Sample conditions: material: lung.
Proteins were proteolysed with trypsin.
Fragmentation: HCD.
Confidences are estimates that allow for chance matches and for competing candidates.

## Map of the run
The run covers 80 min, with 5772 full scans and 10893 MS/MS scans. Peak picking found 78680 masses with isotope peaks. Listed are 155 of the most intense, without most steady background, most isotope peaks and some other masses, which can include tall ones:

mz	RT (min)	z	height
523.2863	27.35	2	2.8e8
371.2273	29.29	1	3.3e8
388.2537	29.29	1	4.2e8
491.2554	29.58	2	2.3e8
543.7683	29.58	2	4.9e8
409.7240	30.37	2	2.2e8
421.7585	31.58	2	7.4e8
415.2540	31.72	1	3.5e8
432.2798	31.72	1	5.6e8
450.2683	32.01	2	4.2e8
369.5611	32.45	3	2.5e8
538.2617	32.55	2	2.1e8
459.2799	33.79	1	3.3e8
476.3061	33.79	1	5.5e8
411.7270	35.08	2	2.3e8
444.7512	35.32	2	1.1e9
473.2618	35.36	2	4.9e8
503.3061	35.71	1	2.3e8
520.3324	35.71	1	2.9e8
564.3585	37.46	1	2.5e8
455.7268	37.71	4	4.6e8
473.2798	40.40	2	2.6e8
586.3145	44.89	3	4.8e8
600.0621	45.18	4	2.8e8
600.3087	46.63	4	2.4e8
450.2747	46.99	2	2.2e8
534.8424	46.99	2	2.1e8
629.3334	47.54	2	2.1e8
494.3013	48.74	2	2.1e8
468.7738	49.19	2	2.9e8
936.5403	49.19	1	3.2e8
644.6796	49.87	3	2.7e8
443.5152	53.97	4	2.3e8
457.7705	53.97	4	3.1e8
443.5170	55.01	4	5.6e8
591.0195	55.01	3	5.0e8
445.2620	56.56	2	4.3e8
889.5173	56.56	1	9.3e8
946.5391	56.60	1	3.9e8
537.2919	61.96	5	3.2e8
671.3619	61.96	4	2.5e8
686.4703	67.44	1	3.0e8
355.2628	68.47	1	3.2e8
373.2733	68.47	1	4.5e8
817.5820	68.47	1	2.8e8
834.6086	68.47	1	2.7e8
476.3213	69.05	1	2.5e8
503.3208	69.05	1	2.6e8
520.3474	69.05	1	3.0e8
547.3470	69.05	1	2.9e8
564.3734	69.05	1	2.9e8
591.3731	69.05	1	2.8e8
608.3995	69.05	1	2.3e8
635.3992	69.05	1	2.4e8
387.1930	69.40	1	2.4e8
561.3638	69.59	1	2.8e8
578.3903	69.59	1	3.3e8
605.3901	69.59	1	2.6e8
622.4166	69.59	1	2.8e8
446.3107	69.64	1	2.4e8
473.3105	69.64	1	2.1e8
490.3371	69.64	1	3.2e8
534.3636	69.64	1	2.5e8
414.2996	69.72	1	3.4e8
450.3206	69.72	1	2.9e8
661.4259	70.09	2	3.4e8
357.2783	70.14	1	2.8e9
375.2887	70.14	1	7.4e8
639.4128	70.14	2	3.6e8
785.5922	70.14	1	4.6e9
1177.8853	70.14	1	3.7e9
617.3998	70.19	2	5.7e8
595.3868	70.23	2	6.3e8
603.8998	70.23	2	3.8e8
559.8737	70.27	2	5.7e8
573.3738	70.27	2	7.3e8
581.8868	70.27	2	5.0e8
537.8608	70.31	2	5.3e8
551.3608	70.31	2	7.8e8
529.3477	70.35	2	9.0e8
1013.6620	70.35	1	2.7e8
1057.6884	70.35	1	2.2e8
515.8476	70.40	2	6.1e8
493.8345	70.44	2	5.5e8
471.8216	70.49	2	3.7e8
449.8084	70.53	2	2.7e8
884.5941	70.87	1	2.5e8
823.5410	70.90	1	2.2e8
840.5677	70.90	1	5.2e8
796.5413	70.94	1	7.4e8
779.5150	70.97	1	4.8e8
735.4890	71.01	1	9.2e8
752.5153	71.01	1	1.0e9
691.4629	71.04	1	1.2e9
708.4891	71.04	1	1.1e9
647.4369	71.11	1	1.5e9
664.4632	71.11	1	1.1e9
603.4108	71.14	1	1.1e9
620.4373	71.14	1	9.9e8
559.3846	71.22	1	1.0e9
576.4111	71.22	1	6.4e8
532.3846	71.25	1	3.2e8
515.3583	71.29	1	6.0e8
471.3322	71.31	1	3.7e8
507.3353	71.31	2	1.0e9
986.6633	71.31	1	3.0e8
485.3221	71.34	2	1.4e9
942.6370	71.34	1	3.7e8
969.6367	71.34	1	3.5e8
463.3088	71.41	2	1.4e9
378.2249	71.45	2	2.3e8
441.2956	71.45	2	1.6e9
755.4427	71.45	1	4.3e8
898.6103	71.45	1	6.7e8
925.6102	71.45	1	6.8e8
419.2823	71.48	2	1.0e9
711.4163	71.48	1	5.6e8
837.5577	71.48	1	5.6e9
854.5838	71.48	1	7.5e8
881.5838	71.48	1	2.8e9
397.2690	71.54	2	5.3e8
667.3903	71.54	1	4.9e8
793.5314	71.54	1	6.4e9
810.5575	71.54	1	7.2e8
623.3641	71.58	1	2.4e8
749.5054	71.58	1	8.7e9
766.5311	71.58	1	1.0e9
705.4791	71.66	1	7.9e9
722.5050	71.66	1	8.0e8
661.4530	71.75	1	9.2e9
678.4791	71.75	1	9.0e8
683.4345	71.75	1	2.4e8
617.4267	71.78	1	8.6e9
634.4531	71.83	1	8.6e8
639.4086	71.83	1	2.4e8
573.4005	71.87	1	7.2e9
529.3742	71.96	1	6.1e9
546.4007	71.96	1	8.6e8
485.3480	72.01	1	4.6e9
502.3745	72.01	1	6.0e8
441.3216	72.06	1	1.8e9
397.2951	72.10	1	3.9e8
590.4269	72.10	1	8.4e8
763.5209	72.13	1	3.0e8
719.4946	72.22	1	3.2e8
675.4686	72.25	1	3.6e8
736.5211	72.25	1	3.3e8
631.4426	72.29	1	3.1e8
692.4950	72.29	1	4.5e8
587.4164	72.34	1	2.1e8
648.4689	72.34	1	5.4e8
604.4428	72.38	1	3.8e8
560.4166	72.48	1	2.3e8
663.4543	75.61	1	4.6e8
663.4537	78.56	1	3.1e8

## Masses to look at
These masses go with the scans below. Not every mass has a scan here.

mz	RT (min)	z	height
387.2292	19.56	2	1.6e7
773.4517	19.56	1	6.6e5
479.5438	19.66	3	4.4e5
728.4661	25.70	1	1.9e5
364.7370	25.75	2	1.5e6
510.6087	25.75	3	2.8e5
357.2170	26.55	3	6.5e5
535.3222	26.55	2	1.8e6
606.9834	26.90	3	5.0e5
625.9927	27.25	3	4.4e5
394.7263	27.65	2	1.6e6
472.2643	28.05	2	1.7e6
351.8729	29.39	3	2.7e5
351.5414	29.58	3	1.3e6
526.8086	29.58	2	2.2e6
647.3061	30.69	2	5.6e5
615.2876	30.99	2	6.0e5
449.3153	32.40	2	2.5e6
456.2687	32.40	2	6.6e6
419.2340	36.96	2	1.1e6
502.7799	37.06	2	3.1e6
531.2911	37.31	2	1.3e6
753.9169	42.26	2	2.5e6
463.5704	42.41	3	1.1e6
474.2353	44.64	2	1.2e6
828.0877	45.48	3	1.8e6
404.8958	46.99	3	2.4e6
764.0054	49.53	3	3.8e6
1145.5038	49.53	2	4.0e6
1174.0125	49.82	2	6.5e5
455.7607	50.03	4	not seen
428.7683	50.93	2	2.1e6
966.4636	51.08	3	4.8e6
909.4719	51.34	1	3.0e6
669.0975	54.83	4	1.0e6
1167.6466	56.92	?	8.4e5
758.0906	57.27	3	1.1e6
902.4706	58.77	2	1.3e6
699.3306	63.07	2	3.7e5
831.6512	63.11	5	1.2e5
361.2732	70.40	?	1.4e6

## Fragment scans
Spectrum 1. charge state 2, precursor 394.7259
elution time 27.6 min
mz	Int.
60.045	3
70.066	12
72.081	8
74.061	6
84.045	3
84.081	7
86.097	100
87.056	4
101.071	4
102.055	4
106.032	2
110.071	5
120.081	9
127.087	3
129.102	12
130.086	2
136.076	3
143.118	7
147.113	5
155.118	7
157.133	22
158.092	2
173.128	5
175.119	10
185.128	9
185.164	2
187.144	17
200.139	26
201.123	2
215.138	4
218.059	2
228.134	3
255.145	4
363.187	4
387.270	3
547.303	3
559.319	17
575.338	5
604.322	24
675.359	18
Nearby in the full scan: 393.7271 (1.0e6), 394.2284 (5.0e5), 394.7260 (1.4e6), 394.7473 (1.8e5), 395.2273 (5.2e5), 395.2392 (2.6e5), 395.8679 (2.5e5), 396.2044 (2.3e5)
Putative peptide: LAGC[+57.0215]LVR (firm)
Explained peaks: imm(L/I) 86.097; y5 604.322; a2 157.133; y6 675.359; y1 175.119; b2 185.128; imm(V) 72.081; y3 387.270; y4 547.303; internal GC[+57.0215] 218.059; y1-NH3 158.092

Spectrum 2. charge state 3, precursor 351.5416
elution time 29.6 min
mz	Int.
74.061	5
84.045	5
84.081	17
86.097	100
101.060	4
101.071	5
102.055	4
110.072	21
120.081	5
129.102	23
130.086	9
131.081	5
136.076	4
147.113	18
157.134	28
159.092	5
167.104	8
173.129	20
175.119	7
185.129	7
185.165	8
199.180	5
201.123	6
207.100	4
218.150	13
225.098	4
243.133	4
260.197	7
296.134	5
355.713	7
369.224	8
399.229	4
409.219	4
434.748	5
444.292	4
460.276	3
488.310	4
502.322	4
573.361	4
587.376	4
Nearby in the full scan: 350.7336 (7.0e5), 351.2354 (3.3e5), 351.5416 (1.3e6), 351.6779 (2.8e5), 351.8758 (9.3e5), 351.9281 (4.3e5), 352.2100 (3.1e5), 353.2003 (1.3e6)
Putative peptide: ALASHLIEAK (firm)
Explained peaks: imm(L/I) 86.097; a2 157.134; y1-H2O 129.102; imm(H) 110.072; y1 147.113; imm(K-NH3) 84.081; y2 218.150; y1-NH3 130.086; y6^2 355.713; b2 185.129; y2-NH3 201.123; imm(E-H2O) 84.045; internal ASH 296.134; y1^2 74.061; y8^2 434.748; y7^2 399.229; y5 573.361; internal IE 243.133; internal LASH 409.219; internal SH 225.098; imm(E) 102.055; y4 460.276

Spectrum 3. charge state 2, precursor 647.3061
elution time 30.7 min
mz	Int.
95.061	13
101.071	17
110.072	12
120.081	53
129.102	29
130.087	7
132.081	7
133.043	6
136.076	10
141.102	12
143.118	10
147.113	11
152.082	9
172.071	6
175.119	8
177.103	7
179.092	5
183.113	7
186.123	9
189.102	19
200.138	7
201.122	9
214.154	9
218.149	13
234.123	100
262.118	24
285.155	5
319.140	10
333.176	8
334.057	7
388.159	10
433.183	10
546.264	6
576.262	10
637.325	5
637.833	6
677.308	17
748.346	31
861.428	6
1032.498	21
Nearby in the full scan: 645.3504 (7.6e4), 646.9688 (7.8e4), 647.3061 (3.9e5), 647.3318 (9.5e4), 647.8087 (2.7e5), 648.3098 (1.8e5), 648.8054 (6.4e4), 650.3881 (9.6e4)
Putative peptide: [+57.0215]-GFGNIATNEDAK (fair)
Explained peaks: a2 234.123; imm(F) 120.081; y7 748.346; y1-H2O 129.102; b2 262.118; y10 1032.498; y6 677.308; y2 218.149; y1 147.113; b4 433.183; b3 319.140; y5 576.262; y2-NH3 201.122; y3 333.176; y2-H2O 200.138; y1-NH3 130.087; y8 861.428; b5 546.264; internal GN 172.071; internal GNI 285.155

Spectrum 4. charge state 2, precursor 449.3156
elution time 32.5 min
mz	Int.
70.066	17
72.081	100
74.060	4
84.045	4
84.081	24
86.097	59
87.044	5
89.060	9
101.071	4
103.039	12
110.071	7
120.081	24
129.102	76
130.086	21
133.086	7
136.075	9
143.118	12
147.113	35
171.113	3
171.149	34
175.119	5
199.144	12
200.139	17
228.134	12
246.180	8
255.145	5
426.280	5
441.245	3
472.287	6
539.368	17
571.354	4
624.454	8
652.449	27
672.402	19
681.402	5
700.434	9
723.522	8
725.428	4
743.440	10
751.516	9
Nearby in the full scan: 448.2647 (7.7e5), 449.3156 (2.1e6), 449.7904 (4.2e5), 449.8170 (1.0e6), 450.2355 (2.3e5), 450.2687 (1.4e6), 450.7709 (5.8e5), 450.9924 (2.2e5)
Putative peptide: [+57.0215]-RVILLVK (tentative)
Explained peaks: imm(V) 72.081; y1-H2O 129.102; imm(L/I) 86.097; y1 147.113; b5 652.449; imm(K-NH3) 84.081; y1-NH3 130.086; b4 539.368; b6 751.516; y2 246.180; a6 723.522; a5 624.454; b3 426.280

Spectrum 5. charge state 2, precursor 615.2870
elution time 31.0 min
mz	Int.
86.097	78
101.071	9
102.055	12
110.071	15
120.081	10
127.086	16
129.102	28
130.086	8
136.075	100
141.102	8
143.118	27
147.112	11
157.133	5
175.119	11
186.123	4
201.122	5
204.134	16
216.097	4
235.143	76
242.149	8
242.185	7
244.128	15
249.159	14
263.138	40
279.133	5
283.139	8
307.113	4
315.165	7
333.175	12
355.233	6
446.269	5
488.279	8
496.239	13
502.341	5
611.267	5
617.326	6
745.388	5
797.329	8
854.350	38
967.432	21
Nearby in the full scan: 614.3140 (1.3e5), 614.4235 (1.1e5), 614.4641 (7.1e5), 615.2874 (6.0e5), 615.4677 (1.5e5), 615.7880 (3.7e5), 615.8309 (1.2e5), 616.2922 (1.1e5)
Putative peptide: VYIGGEDYE[+57.0215]K (fair)
Explained peaks: imm(Y) 136.075; imm(L/I) 86.097; a2 235.143; b2 263.138; y7 854.350; y1-H2O 129.102; y8 967.432; y3 496.239; y2 333.175; imm(E) 102.055; y1 147.112; y6 797.329; y1-NH3 130.086; y2-H2O 315.165; y4 611.267

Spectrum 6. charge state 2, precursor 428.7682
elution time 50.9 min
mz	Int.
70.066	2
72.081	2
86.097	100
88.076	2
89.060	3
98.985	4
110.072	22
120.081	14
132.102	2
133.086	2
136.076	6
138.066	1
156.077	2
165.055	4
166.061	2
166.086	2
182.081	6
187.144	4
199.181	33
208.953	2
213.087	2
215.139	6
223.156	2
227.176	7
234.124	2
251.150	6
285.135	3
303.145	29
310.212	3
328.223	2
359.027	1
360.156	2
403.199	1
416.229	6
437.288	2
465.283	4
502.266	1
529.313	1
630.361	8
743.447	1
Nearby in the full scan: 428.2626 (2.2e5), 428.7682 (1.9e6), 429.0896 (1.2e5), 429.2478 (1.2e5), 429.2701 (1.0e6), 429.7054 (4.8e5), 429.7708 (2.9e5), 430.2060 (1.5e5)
Putative peptide: LLTIIHF (firm)
Explained peaks: imm(L/I) 86.097; a2 199.181; y2 303.145; imm(H) 110.072; imm(F) 120.081; y5 630.361; b2 227.176; y3 416.229; internal IH 251.150; internal LT 215.139; internal LT-CO 187.144; internal TIIH 465.283; y2-H2O 285.135; b3-H2O 310.212; y1 166.086; b3 328.223; internal IH-CO 223.156; y6 743.447; y4 529.313

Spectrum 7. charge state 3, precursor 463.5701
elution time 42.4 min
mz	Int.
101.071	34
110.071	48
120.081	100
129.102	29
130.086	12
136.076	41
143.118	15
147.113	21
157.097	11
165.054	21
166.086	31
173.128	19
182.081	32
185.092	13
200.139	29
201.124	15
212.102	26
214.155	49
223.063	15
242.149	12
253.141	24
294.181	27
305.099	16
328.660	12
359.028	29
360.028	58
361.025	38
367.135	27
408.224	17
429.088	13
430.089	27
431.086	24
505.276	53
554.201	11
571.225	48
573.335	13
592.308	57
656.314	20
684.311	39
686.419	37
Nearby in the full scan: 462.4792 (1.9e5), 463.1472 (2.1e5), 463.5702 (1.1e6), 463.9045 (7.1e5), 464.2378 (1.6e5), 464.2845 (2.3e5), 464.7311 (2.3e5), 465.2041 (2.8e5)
Putative peptide: DNHFGLISPNFK (firm)
Explained peaks: imm(F) 120.081; y5 592.308; y4 505.276; imm(H) 110.071; b5 571.225; b6 684.311; y1-H2O 129.102; b3 367.135; y2 294.181; internal PN 212.102; y4^2 253.141; y1 147.113; a6 656.314; internal IS-CO 173.128; y3 408.224; internal IS 201.124; internal SP 185.092; y1-NH3 130.086; b5-NH3 554.201; internal SP-CO 157.097

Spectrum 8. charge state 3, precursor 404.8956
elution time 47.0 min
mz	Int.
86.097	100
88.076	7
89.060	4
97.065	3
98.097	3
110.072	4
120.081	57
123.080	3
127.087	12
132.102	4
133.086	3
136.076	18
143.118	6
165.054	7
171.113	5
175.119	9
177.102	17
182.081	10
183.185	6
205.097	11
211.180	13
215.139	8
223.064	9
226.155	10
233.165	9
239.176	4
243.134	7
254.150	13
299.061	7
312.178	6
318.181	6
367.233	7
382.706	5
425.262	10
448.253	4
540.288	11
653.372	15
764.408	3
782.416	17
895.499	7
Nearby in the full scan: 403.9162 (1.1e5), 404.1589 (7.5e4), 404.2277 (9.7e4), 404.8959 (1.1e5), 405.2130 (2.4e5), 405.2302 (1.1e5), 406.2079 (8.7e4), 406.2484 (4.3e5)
Putative peptide: LGFLELDLHR (firm)
Explained peaks: imm(L/I) 86.097; imm(F) 120.081; y6 782.416; internal GF-CO 177.102; y5 653.372; y4 540.288; internal GF 205.097; y3 425.262; y1 175.119; internal LE-CO 215.139; y7 895.499; internal LE 243.134; y2 312.178; a2 143.118; b3 318.181; b2 171.113; y6-H2O^2 382.706; y7^2 448.253; imm(H) 110.072; y6-H2O 764.408

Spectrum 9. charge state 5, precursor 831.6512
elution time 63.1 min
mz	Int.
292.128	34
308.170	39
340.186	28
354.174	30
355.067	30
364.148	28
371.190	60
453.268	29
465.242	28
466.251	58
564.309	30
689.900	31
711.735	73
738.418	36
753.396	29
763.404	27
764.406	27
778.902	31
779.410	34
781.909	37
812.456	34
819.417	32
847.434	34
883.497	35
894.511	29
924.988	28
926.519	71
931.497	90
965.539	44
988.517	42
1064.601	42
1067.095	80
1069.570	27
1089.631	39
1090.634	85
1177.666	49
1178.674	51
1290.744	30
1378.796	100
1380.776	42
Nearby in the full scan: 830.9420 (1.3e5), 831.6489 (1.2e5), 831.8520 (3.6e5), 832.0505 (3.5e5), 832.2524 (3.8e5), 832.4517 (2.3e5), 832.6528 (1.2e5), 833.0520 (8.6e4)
Putative peptide: [+57.0215]-LHVDPENFRLLGNMIVIVLGHHLGKDFTPAAQAAFQK (speculative); alternatively LHVDPENFRLLGNMIVIVLGH[+57.0215]HLGKDFTPAAQAAFQK (speculative); alternatively LHVDPENFRLLGNMIVIVLGHH[+57.0215]LGKDFTPAAQAAFQK (speculative)
Same sequence; the site is what is uncertain.
Explained peaks (first sequence): y9 931.497; y9^2 466.251; b2 308.170; b13^2 781.909; b14^2 847.434; y5 564.309; internal DFT 364.148; y17-H2O^2 924.988; y7 763.404

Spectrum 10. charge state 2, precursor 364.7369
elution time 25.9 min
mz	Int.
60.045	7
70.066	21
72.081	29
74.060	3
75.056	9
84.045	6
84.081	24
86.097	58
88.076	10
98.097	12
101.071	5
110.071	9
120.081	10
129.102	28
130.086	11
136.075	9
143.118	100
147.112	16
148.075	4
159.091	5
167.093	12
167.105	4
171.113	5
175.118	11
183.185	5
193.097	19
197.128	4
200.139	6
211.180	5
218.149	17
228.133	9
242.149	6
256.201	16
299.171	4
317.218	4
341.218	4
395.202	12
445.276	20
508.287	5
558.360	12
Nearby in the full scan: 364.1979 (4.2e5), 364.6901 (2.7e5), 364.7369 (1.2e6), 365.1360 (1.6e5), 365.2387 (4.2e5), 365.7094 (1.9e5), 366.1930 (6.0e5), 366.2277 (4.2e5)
Putative peptide: [+57.0215]-ILGAVAK (good)
Explained peaks: a1 143.118; imm(L/I) 86.097; imm(V) 72.081; y1-H2O 129.102; imm(K-NH3) 84.081; y5 445.276; y2 218.149; y1 147.112; a2 256.201; y6 558.360; y1-NH3 130.086; internal GAV 228.133; internal LGA 242.149; y2-H2O 200.139; b1 171.113; y3 317.218; internal GAVA 299.171; b3 341.218

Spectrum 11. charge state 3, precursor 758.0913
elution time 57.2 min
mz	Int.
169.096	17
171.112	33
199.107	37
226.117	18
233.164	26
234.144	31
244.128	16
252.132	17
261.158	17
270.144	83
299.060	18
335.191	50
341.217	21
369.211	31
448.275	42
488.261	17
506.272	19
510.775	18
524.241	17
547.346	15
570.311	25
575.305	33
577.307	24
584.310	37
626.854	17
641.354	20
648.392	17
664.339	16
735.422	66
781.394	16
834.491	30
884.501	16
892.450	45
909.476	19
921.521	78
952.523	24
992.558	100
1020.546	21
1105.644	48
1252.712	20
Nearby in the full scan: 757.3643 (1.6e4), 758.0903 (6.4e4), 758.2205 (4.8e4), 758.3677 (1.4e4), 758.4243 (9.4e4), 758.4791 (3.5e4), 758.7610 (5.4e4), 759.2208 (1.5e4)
Putative peptide: TPAVHASLDKFLASVSTVLTSK (tentative); alternatively TPAVHASLDKFIASVSTVLTSK (tentative)
Leucine and isoleucine cannot be told apart here.
Explained peaks (first sequence): y10 992.558; b3 270.144; y9 921.521; y7 735.422; y3 335.191; y11 1105.644; b9 892.450; y4 448.275; b11^2 584.310; b2 199.107; a2 171.112; b11-H2O^2 575.305; y2 234.144; b4 369.211; y8 834.491; internal FL-CO 233.164; b6 577.307; y18^2 952.523; a4 341.217; b10 1020.546; y12 1252.712; b5 506.272; b10^2 510.775; y12^2 626.854; internal PA 169.096; internal FL 261.158; b5-H2O 488.261; b3-H2O 252.132; y6 648.392; internal DK 244.128; b7 664.339; y5 547.346

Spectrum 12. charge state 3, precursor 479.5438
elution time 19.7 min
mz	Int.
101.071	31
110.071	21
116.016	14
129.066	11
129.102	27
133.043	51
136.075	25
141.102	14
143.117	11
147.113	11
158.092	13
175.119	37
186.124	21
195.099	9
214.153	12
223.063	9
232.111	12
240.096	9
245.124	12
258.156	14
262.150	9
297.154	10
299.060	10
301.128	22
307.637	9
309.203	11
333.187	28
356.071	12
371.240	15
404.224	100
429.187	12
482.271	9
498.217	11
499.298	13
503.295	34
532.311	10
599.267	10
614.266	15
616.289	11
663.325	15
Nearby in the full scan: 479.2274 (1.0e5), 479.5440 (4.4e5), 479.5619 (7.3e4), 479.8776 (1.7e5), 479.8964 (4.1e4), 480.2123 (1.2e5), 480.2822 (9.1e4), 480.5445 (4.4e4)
Putative peptide: YHQGQC[+57.0215]C[+57.0215]VAASR (firm)
Explained peaks: y4 404.224; imm(C(cam)) 133.043; y1 175.119; y5 503.295; imm(Q) 101.071; y3 333.187; imm(Y) 136.075; b2 301.128; imm(H) 110.071; y6 663.325; b5 614.266; y1-NH3 158.092; y2-NH3 245.124; b3 429.187; b5^2 307.637; y2 262.150

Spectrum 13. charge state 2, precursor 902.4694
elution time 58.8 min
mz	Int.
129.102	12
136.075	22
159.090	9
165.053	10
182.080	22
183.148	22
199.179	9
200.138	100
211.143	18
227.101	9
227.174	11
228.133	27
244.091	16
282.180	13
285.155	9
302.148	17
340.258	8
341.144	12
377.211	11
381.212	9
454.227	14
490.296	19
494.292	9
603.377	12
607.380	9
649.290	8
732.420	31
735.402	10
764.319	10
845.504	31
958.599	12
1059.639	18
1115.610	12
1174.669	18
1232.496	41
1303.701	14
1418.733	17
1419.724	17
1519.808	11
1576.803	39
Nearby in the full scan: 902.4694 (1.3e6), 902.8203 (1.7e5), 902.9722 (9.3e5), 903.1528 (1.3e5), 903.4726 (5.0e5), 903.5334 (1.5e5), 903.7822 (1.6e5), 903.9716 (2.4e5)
Putative peptide: [+57.0215]-GLGTDEDTLIEILTTR (fair)
Explained peaks: a2 200.138; y14 1576.803; y7 845.504; y6 732.420; b2 228.133; y4 490.296; y9 1059.639; y10 1174.669; y12 1418.733; y11 1303.701; y5 603.377; y8 958.599; y3 377.211; internal LI 227.174; internal LI-CO 199.179; b3 285.155

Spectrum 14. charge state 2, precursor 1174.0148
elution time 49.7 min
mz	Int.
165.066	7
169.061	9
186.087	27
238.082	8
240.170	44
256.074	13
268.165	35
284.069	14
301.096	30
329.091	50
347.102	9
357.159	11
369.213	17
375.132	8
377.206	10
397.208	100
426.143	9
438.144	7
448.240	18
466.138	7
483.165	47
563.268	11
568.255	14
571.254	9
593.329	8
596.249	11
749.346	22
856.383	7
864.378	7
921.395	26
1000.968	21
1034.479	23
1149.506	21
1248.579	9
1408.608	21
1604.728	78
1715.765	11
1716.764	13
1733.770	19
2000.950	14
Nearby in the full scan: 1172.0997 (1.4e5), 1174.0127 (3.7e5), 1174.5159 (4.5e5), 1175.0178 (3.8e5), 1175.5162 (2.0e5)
Putative peptide: E[+57.0215]C[+57.0215]PGIEPVC[+57.0215]VDLGDWDATEK (fair); alternatively [+57.0215]-EC[+57.0215]PGIEPVC[+57.0215]VDLGDWDATEK (speculative)
Same sequence; the site is what is uncertain.
Explained peaks (first sequence): internal PGIE 397.208; y14 1604.728; b2-H2O 329.091; b4-H2O 483.165; internal PGI 268.165; y8 921.395; y9 1034.479; y6 749.346; y18^2 1000.968; y12 1408.608; y10 1149.506; y15 1733.770; y4 448.240; y15-H2O 13C 1716.764; b5-H2O 596.249; internal PVC[+57.0215] 357.159; y15-H2O 1715.765; y5 563.268; y3 377.206; b2 347.102; b3-H2O 426.143; y11 1248.579; internal PVC[+57.0215]VD 571.254; internal C[+57.0215]VD 375.132; internal PGIEPV 593.329; y7 864.378

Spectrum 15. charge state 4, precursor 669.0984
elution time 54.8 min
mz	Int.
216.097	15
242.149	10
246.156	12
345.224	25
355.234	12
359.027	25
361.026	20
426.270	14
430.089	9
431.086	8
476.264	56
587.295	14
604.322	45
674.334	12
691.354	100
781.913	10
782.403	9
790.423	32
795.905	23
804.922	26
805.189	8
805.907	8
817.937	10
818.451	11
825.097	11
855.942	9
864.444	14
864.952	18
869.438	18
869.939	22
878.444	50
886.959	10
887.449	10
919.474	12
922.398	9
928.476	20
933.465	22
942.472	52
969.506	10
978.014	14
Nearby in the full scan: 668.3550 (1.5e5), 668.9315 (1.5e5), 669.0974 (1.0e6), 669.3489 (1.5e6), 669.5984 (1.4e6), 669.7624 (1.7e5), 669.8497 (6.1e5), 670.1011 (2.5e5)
Putative peptide: EAFDRSFSVNLRSVFQVSQMVAR (good)
Explained peaks: y6 691.354; y4 476.264; b16^2 942.472; b15^2 878.444; y5 604.322; y7 790.423; y3 345.224; b14-H2O^2 795.905; b16-H2O^2 933.465; b15-H2O^2 13C 869.939; b15-H2O^2 869.438; internal SQ 216.097; y5-NH3 587.295; y2 246.156; y6-NH3 674.334; y21^3 825.097; y14^2 817.937; b8-H2O 922.398

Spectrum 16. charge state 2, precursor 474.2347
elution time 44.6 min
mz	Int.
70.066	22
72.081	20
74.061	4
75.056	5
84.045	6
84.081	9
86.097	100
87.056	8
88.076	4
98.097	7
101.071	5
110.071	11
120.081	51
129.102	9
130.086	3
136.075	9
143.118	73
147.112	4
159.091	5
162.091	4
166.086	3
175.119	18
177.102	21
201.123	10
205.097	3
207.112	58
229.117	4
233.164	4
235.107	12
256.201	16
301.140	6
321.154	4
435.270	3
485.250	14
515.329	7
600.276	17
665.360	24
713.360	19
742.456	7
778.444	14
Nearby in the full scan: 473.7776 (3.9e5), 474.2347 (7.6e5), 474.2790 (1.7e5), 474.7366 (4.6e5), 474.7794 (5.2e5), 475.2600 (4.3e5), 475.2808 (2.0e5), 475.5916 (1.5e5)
Putative peptide: SFIDFYR (good)
Explained peaks: imm(L/I) 86.097; a2 207.112; imm(F) 120.081; y5 713.360; y1 175.119; y4 600.276; y3 485.250; b2 235.107; internal ID-CO 201.123; imm(Y) 136.075; y2-NH3 321.154; internal ID 229.117

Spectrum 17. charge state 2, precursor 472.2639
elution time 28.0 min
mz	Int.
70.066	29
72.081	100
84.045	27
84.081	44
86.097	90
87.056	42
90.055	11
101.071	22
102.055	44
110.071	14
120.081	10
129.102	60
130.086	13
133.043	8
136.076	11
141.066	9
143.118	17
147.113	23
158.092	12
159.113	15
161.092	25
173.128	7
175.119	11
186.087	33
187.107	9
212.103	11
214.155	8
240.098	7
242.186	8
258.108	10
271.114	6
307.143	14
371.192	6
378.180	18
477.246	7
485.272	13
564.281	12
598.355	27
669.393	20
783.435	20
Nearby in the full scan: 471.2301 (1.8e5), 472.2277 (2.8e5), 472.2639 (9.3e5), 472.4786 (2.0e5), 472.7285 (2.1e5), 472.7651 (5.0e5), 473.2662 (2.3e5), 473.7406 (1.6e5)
Putative peptide: KVADALANAA (firm)
Explained peaks: imm(V) 72.081; imm(L/I) 86.097; imm(K-NH3) 84.081; imm(N) 87.056; b6 598.355; y2 161.092; b8 783.435; b7 669.393; b5 485.272; y1 90.055; y3-NH3 258.108; internal ADAL 371.192

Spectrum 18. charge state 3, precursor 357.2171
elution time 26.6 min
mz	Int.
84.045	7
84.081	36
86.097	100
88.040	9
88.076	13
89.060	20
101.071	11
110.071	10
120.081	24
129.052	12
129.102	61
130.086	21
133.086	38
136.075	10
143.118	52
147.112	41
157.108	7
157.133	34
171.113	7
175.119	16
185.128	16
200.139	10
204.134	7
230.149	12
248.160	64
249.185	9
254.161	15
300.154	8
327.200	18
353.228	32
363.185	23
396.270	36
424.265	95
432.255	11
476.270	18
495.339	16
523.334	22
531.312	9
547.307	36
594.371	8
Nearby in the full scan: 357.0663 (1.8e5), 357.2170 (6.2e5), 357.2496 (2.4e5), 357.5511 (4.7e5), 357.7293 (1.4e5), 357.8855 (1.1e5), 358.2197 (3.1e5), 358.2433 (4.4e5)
Putative peptide: RPVAVALDTK (firm)
Explained peaks: imm(L/I) 86.097; b4 424.265; y2 248.160; y1-H2O 129.102; internal VA-CO 143.118; y1 147.112; imm(K-NH3) 84.081; a4 396.270; y5 547.307; internal AL-CO 157.133; b3 353.228; y3 363.185; b5 523.334; y1-NH3 130.086; y4 476.270; internal AL 185.128; a5 495.339; b2 254.161; y2-H2O 230.149; imm(D) 88.040; internal ALD 300.154; b6 594.371; internal VA 171.113

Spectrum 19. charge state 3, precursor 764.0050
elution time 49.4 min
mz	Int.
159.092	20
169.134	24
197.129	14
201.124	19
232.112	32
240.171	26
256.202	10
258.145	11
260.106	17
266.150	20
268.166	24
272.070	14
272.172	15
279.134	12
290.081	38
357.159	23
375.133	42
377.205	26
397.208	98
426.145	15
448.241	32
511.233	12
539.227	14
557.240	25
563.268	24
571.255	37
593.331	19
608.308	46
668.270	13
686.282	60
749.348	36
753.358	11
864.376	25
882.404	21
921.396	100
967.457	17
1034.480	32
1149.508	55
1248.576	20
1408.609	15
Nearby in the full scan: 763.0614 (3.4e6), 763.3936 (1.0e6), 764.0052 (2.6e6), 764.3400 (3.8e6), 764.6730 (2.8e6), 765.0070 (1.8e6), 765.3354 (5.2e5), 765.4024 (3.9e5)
Putative peptide: EC[+57.0215]PGIEPVC[+57.0215]VDLGDWDATEK (firm)
Explained peaks: y8 921.396; internal PGIE 397.208; b6 686.282; y10 1149.508; internal C[+57.0215]VD 375.133; b2 290.081; internal PVC[+57.0215]VD 571.255; y6 749.348; y9 1034.480; internal VC[+57.0215]-CO 232.112; y4 448.241; y3 377.205; b5 557.240; y7 864.376; y5 563.268; internal PV-CO 169.134; internal PGI 268.166; internal PVC[+57.0215] 357.159; b8 882.404; imm(W) 159.092; y11 1248.576; internal PGIEPV 593.331; internal VC[+57.0215] 260.106; b4-H2O 426.145; y12 1408.609; b2-H2O 272.070; internal PV 197.129; b5-H2O 539.227; b6-H2O 668.270; y2-H2O 258.145

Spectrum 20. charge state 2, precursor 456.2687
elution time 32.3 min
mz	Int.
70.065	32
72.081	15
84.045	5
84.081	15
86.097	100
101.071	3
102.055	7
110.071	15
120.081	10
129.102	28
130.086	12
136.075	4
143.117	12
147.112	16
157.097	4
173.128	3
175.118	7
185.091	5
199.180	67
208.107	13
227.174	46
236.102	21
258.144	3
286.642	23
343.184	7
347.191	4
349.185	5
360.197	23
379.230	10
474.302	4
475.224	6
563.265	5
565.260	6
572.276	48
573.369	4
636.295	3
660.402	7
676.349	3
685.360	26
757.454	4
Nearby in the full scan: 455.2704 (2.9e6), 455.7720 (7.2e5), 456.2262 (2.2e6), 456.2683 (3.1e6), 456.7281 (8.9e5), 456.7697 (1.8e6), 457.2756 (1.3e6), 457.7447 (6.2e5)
Putative peptide: LILPDQGR (firm)
Explained peaks: imm(L/I) 86.097; a2 199.180; y5 572.276; b2 227.174; imm(P) 70.065; y6 685.360; y3 360.197; y5^2 286.642; y1 175.118; y6^2 343.184; y4 475.224; imm(Q-NH3) 84.045; imm(Q) 101.071

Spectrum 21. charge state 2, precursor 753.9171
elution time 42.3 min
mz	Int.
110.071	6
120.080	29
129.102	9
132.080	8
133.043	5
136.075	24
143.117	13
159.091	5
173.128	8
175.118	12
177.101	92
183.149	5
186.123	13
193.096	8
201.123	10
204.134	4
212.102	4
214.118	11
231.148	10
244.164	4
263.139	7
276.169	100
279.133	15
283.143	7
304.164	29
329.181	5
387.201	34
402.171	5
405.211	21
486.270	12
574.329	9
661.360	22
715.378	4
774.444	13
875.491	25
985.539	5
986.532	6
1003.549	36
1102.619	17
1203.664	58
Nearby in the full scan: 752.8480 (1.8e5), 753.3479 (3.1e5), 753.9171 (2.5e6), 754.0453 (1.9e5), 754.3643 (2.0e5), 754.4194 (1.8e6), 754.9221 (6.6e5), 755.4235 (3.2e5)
Putative peptide: [+57.0215]-FVTVQTISGTGALR (fair)
Explained peaks: a2 276.169; a1 177.101; y12 1203.664; y10 1003.549; b3-H2O 387.201; b2 304.164; imm(F) 120.080; y9 875.491; y7 661.360; b3 405.211; y11 1102.619; y8 774.444; b4-H2O 486.270; y1 175.118; internal VT 201.123; y6 574.329; internal VT-CO 173.128; y10-H2O 985.539; internal TVQ 329.181; b6-H2O 715.378

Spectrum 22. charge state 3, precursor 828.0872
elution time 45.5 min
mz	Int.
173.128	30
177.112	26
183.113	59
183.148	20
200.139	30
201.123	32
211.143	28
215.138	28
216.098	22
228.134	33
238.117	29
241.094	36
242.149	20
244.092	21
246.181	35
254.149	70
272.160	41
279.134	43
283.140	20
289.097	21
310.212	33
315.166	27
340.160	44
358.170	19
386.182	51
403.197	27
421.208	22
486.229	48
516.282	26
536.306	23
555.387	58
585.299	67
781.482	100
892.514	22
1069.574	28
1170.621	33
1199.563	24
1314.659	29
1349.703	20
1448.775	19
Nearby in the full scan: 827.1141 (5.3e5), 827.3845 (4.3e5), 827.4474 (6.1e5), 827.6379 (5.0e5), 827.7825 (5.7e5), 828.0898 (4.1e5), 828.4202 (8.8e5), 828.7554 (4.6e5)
Putative peptide: [+57.0215]-GGSVQVLEDQELTC[+57.0215]QPEPLVVK (tentative)
Explained peaks: y7 781.482; b6 585.299; y5 555.387; b5 486.229; b4-H2O 340.160; b3-H2O 241.094; y2 246.181; internal PLV 310.212; y10 1170.621; y3^2 173.128; y9 1069.574; internal SVQ 315.166; b11 1199.563; internal PEPLV 536.306; y8-NH3 892.514; b4 358.170

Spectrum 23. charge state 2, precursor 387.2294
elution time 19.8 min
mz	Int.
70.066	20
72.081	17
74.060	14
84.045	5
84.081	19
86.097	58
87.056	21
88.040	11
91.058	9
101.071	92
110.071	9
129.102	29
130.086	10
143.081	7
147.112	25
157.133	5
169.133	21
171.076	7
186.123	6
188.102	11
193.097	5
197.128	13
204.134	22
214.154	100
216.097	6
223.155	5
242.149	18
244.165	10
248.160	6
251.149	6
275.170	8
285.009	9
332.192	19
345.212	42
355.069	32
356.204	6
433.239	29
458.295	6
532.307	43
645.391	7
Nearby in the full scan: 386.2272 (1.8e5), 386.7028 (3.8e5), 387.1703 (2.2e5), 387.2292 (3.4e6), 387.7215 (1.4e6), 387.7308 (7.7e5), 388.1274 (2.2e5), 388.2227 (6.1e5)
Putative peptide: [+57.0215]-ALVTGAGK (good)
Explained peaks: a2 214.154; a1 101.071; imm(L/I) 86.097; y6 532.307; y5 433.239; y1-H2O 129.102; y1 147.112; y2 204.134; imm(K-NH3) 84.081; y4 332.192; b2 242.149; imm(V) 72.081; imm(T) 74.060; y1-NH3 130.086; y3 275.170; y7 645.391; y2-H2O 186.123

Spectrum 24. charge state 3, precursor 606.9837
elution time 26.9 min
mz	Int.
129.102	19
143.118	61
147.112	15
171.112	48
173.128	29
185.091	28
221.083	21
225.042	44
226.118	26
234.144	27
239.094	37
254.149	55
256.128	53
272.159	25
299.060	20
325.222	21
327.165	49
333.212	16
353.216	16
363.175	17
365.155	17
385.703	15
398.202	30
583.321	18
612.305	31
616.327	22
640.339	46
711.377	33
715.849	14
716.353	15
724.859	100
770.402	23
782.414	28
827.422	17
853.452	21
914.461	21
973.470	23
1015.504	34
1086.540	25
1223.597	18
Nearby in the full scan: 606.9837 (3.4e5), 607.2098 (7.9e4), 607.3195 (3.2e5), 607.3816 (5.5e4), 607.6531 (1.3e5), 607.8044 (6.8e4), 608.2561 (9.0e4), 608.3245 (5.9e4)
Putative peptide: VATVPQHATSGPGPADVSK (firm)
Explained peaks: y15^2 724.859; a2 143.118; b3-H2O 254.149; b2 171.112; y11 1015.504; y13^2 612.305; y2 234.144; internal PQ 226.118; y12 1086.540; b3 272.159; y8 770.402; y6 616.327; y10 914.461; y1-H2O 129.102; y13 1223.597; y9 827.422; internal PQH 363.175; b4-H2O 353.216; y3 333.212; y15-H2O^2 13C 716.353; y8^2 385.703; y1 147.112; y15-H2O^2 715.849

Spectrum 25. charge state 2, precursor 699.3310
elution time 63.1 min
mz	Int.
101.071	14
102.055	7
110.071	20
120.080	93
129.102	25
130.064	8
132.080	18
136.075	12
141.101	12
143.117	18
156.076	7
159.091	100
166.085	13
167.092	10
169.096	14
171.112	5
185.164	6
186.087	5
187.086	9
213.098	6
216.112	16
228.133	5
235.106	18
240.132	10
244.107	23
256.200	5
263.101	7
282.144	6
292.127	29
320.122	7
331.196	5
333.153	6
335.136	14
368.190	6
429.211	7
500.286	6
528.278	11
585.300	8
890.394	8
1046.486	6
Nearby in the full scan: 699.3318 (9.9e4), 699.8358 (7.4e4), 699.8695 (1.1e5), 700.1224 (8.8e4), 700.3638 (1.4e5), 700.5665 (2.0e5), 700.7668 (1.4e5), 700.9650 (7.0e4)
Putative peptide: QGFEPPSFVGWF (tentative)
Explained peaks: imm(W) 159.091; imm(F) 120.080; internal GW 244.107; internal SF 235.106; internal GW-CO 216.112; a1 101.071; y1 166.085; internal PPSFV 528.278; internal PPSFVG 585.300; b8 890.394; imm(E) 102.055; internal PPSF 429.211; b10 1046.486; internal PPS 282.144; b3 333.153; b2 186.087

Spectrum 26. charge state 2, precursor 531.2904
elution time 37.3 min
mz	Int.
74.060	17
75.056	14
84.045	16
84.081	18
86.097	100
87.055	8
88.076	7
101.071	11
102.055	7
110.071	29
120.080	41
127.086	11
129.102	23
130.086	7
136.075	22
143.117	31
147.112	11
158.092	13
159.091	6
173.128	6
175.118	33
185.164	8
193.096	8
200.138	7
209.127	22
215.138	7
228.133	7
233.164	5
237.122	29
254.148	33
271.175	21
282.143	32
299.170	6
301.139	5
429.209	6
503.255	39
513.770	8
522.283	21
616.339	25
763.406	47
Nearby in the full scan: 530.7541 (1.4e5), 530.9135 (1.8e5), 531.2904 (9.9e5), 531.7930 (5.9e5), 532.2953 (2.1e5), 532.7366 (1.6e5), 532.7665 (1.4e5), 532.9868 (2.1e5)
Putative peptide: [+57.0215]-QIFLGGVDR (tentative)
Explained peaks: imm(L/I) 86.097; y7 763.406; imm(F) 120.080; y5 503.255; y1 175.118; b2-NH3 282.143; b5 616.339; a2 271.175; precursor-H2O^2 522.283; imm(Q-NH3) 84.045; a1 158.092; imm(Q) 101.071; internal LGG 228.133; b2 299.170; b3-NH3 429.209

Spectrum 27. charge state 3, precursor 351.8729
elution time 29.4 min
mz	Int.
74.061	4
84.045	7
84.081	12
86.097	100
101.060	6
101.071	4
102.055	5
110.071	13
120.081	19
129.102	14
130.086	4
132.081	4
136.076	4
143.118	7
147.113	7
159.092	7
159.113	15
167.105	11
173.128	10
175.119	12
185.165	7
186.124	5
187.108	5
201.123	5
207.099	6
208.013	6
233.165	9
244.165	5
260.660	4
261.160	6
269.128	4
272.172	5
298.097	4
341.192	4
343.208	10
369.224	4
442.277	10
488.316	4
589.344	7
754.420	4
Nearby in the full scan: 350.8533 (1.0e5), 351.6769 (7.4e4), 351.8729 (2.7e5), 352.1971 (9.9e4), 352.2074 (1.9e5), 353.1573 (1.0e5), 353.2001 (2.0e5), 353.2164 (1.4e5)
Putative peptide: LSVSQVVH[+57.0215]K (tentative)
Explained peaks: imm(L/I) 86.097; internal SV-CO 159.113; y1-H2O 129.102; imm(H) 110.071; imm(K-NH3) 84.081; a2 173.128; y1 147.113; imm(Q-NH3) 84.045; b2 201.123; internal SV 187.108; y1-NH3 130.086; y6 754.420; y1^2 74.061; imm(Q) 101.071; y2 341.192

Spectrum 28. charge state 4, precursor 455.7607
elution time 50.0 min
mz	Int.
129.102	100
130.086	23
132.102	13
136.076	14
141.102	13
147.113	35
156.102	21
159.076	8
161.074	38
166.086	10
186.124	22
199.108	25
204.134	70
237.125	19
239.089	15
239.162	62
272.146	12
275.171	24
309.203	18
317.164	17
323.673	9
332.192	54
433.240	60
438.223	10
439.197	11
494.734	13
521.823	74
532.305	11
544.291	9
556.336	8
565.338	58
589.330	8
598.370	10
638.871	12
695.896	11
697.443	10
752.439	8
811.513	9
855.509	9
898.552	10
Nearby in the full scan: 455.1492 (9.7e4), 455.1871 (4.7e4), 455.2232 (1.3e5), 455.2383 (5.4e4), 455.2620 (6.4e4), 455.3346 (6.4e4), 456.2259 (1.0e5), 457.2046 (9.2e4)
Compared with scan 23, this peptide measures about 1046.57 Da heavier. The peaks in common include scan 23's y1, y2, y3, y4, y5 and y6.
Putative peptide: [+57.0215]-MKLNFSGLRALVTGAGK (fair)
Explained peaks: y1-H2O 129.102; y11^2 521.823; y2 204.134; y5 433.240; y12^2 565.338; y4 332.192; a1 161.074; y1 147.113; y3 275.171; y1-NH3 130.086; y2-H2O 186.124; b2 317.164; y13^2 638.871; y6 532.305; y14^2 695.896; b4 544.291; y9-NH3 855.509; y15^2 752.439; internal TG 159.076; y12-H2O^2 556.336

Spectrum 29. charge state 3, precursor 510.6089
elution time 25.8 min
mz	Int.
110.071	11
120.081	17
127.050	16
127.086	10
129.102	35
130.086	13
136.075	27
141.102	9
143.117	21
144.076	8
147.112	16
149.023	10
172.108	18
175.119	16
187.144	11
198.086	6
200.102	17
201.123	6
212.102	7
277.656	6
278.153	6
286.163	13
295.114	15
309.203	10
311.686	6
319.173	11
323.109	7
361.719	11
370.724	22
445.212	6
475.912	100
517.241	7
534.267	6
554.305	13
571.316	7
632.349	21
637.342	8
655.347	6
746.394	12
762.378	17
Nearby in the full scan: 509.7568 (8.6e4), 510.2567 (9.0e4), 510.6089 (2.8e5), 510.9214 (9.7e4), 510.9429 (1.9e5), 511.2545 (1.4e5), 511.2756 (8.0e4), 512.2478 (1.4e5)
Putative peptide: [+57.0215]-RKPDTIEVQQMK (fair)
Explained peaks: y1-H2O 129.102; y6 762.378; y1 147.112; y1-NH3 130.086; b4 554.305; b5-H2O^2 319.173; b5-H2O 637.342; y4-NH3 517.241; y2 278.153; y4 534.267; b5 655.347; b4^2 277.656

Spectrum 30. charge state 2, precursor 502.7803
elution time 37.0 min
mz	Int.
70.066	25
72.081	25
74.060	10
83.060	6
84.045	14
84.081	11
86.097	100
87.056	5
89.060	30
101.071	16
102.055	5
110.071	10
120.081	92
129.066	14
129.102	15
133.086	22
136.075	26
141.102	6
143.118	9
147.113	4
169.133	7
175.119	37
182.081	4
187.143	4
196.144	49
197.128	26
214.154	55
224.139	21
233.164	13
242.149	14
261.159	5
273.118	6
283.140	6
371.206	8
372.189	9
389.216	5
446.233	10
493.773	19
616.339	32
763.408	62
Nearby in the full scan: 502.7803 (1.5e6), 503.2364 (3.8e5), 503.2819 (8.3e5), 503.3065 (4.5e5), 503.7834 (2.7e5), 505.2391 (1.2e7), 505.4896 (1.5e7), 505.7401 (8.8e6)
Putative peptide: QIFLGGVDR (firm)
Explained peaks: imm(L/I) 86.097; imm(F) 120.081; y7 763.408; a2 214.154; y1 175.119; b6 616.339; imm(V) 72.081; b2-H2O 224.139; precursor-H2O^2 493.773; a1 101.071; b2 242.149; imm(Q-NH3) 84.045; internal IF-CO 233.164; y4 446.233; b3-NH3 372.189; b3-H2O 371.206; y2-NH3 273.118; b3 389.216; internal IF 261.159

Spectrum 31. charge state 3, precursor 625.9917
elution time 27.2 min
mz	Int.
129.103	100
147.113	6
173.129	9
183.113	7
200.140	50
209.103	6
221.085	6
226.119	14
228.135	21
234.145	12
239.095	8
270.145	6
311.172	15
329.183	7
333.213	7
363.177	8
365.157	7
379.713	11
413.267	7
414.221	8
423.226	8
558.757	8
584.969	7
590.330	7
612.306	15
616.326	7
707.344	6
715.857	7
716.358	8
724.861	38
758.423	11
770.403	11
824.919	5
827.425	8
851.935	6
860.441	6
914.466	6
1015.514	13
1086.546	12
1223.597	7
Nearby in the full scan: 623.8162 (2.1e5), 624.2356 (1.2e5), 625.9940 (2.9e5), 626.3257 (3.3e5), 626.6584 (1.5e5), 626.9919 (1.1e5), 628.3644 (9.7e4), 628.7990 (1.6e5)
Compared with scan 24, the neutral mass is about 57.02 Da heavier. Recurring here: that scan's y8, y9, y10, y11, y12, y13, y13^2 and y15^2. Moved by the same mass, divided by the ion's charge: that scan's b2 to 228.135, b3 to 329.183, y8^2 to 414.221 (y9^2 here).
Putative peptide: [+57.0215]-VATVPQHATSGPGPADVSK (good)
Explained peaks: a1 129.103; a2 200.140; y15^2 724.861; b2 228.135; y13^2 612.306; b3-H2O 311.172; internal PQ 226.119; y11 1015.514; y12 1086.546; y2 234.145; y8 770.403; y9^2 414.221; y9 827.425; internal PQH 363.177; y15-NH3^2 716.358; y15-H2O^2 715.857; y13 1223.597; b3 329.183; y3 333.213; y6 616.326; internal HA 209.103; y18^2 860.441; y1 147.113; y10 914.466; y18-NH3^2 851.935; y17^2 824.919

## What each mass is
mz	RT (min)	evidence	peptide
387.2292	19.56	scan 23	[+57.0215]-ALVTGAGK
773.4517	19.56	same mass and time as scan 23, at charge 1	[+57.0215]-ALVTGAGK
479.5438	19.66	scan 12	YHQGQC[+57.0215]C[+57.0215]VAASR
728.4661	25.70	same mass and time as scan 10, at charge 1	[+57.0215]-ILGAVAK
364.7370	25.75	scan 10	[+57.0215]-ILGAVAK
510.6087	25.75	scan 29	[+57.0215]-RKPDTIEVQQMK (uncertain)
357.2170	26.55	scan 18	RPVAVALDTK
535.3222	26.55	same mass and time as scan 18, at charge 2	RPVAVALDTK
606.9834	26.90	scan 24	VATVPQHATSGPGPADVSK
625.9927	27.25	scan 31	[+57.0215]-VATVPQHATSGPGPADVSK
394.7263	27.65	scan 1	LAGC[+57.0215]LVR
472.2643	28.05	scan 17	KVADALANAA
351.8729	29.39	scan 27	LSVSQVVH[+57.0215]K (only a guess)
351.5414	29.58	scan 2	ALASHLIEAK
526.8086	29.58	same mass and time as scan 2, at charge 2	ALASHLIEAK
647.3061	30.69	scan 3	[+57.0215]-GFGNIATNEDAK (uncertain)
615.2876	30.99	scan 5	VYIGGEDYE[+57.0215]K (uncertain)
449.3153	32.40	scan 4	[+57.0215]-RVILLVK (only a guess)
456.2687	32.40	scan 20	LILPDQGR
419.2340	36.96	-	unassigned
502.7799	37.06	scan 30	QIFLGGVDR
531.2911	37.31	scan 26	[+57.0215]-QIFLGGVDR (uncertain)
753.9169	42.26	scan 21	[+57.0215]-FVTVQTISGTGALR (uncertain)
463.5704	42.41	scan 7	DNHFGLISPNFK
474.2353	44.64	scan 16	SFIDFYR
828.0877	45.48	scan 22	[+57.0215]-GGSVQVLEDQELTC[+57.0215]QPEPLVVK (only a guess)
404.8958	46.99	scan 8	LGFLELDLHR
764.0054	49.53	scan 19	EC[+57.0215]PGIEPVC[+57.0215]VDLGDWDATEK
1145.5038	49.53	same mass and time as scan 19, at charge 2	EC[+57.0215]PGIEPVC[+57.0215]VDLGDWDATEK
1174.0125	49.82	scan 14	E[+57.0215]C[+57.0215]PGIEPVC[+57.0215]VDLGDWDATEK (site uncertain)
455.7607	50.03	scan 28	[+57.0215]-MKLNFSGLRALVTGAGK (uncertain)
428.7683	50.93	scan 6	LLTIIHF
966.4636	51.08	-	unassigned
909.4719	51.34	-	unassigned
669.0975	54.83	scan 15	EAFDRSFSVNLRSVFQVSQMVAR
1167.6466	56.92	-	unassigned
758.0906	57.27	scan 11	TPAVHASLDKFLASVSTVLTSK (I or L uncertain)
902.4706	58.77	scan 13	[+57.0215]-GLGTDEDTLIEILTTR (uncertain)
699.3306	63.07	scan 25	QGFEPPSFVGWF (uncertain)
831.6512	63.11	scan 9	[+57.0215]-LHVDPENFRLLGNMIVIVLGHHLGKDFTPAAQAAFQK (only a guess)
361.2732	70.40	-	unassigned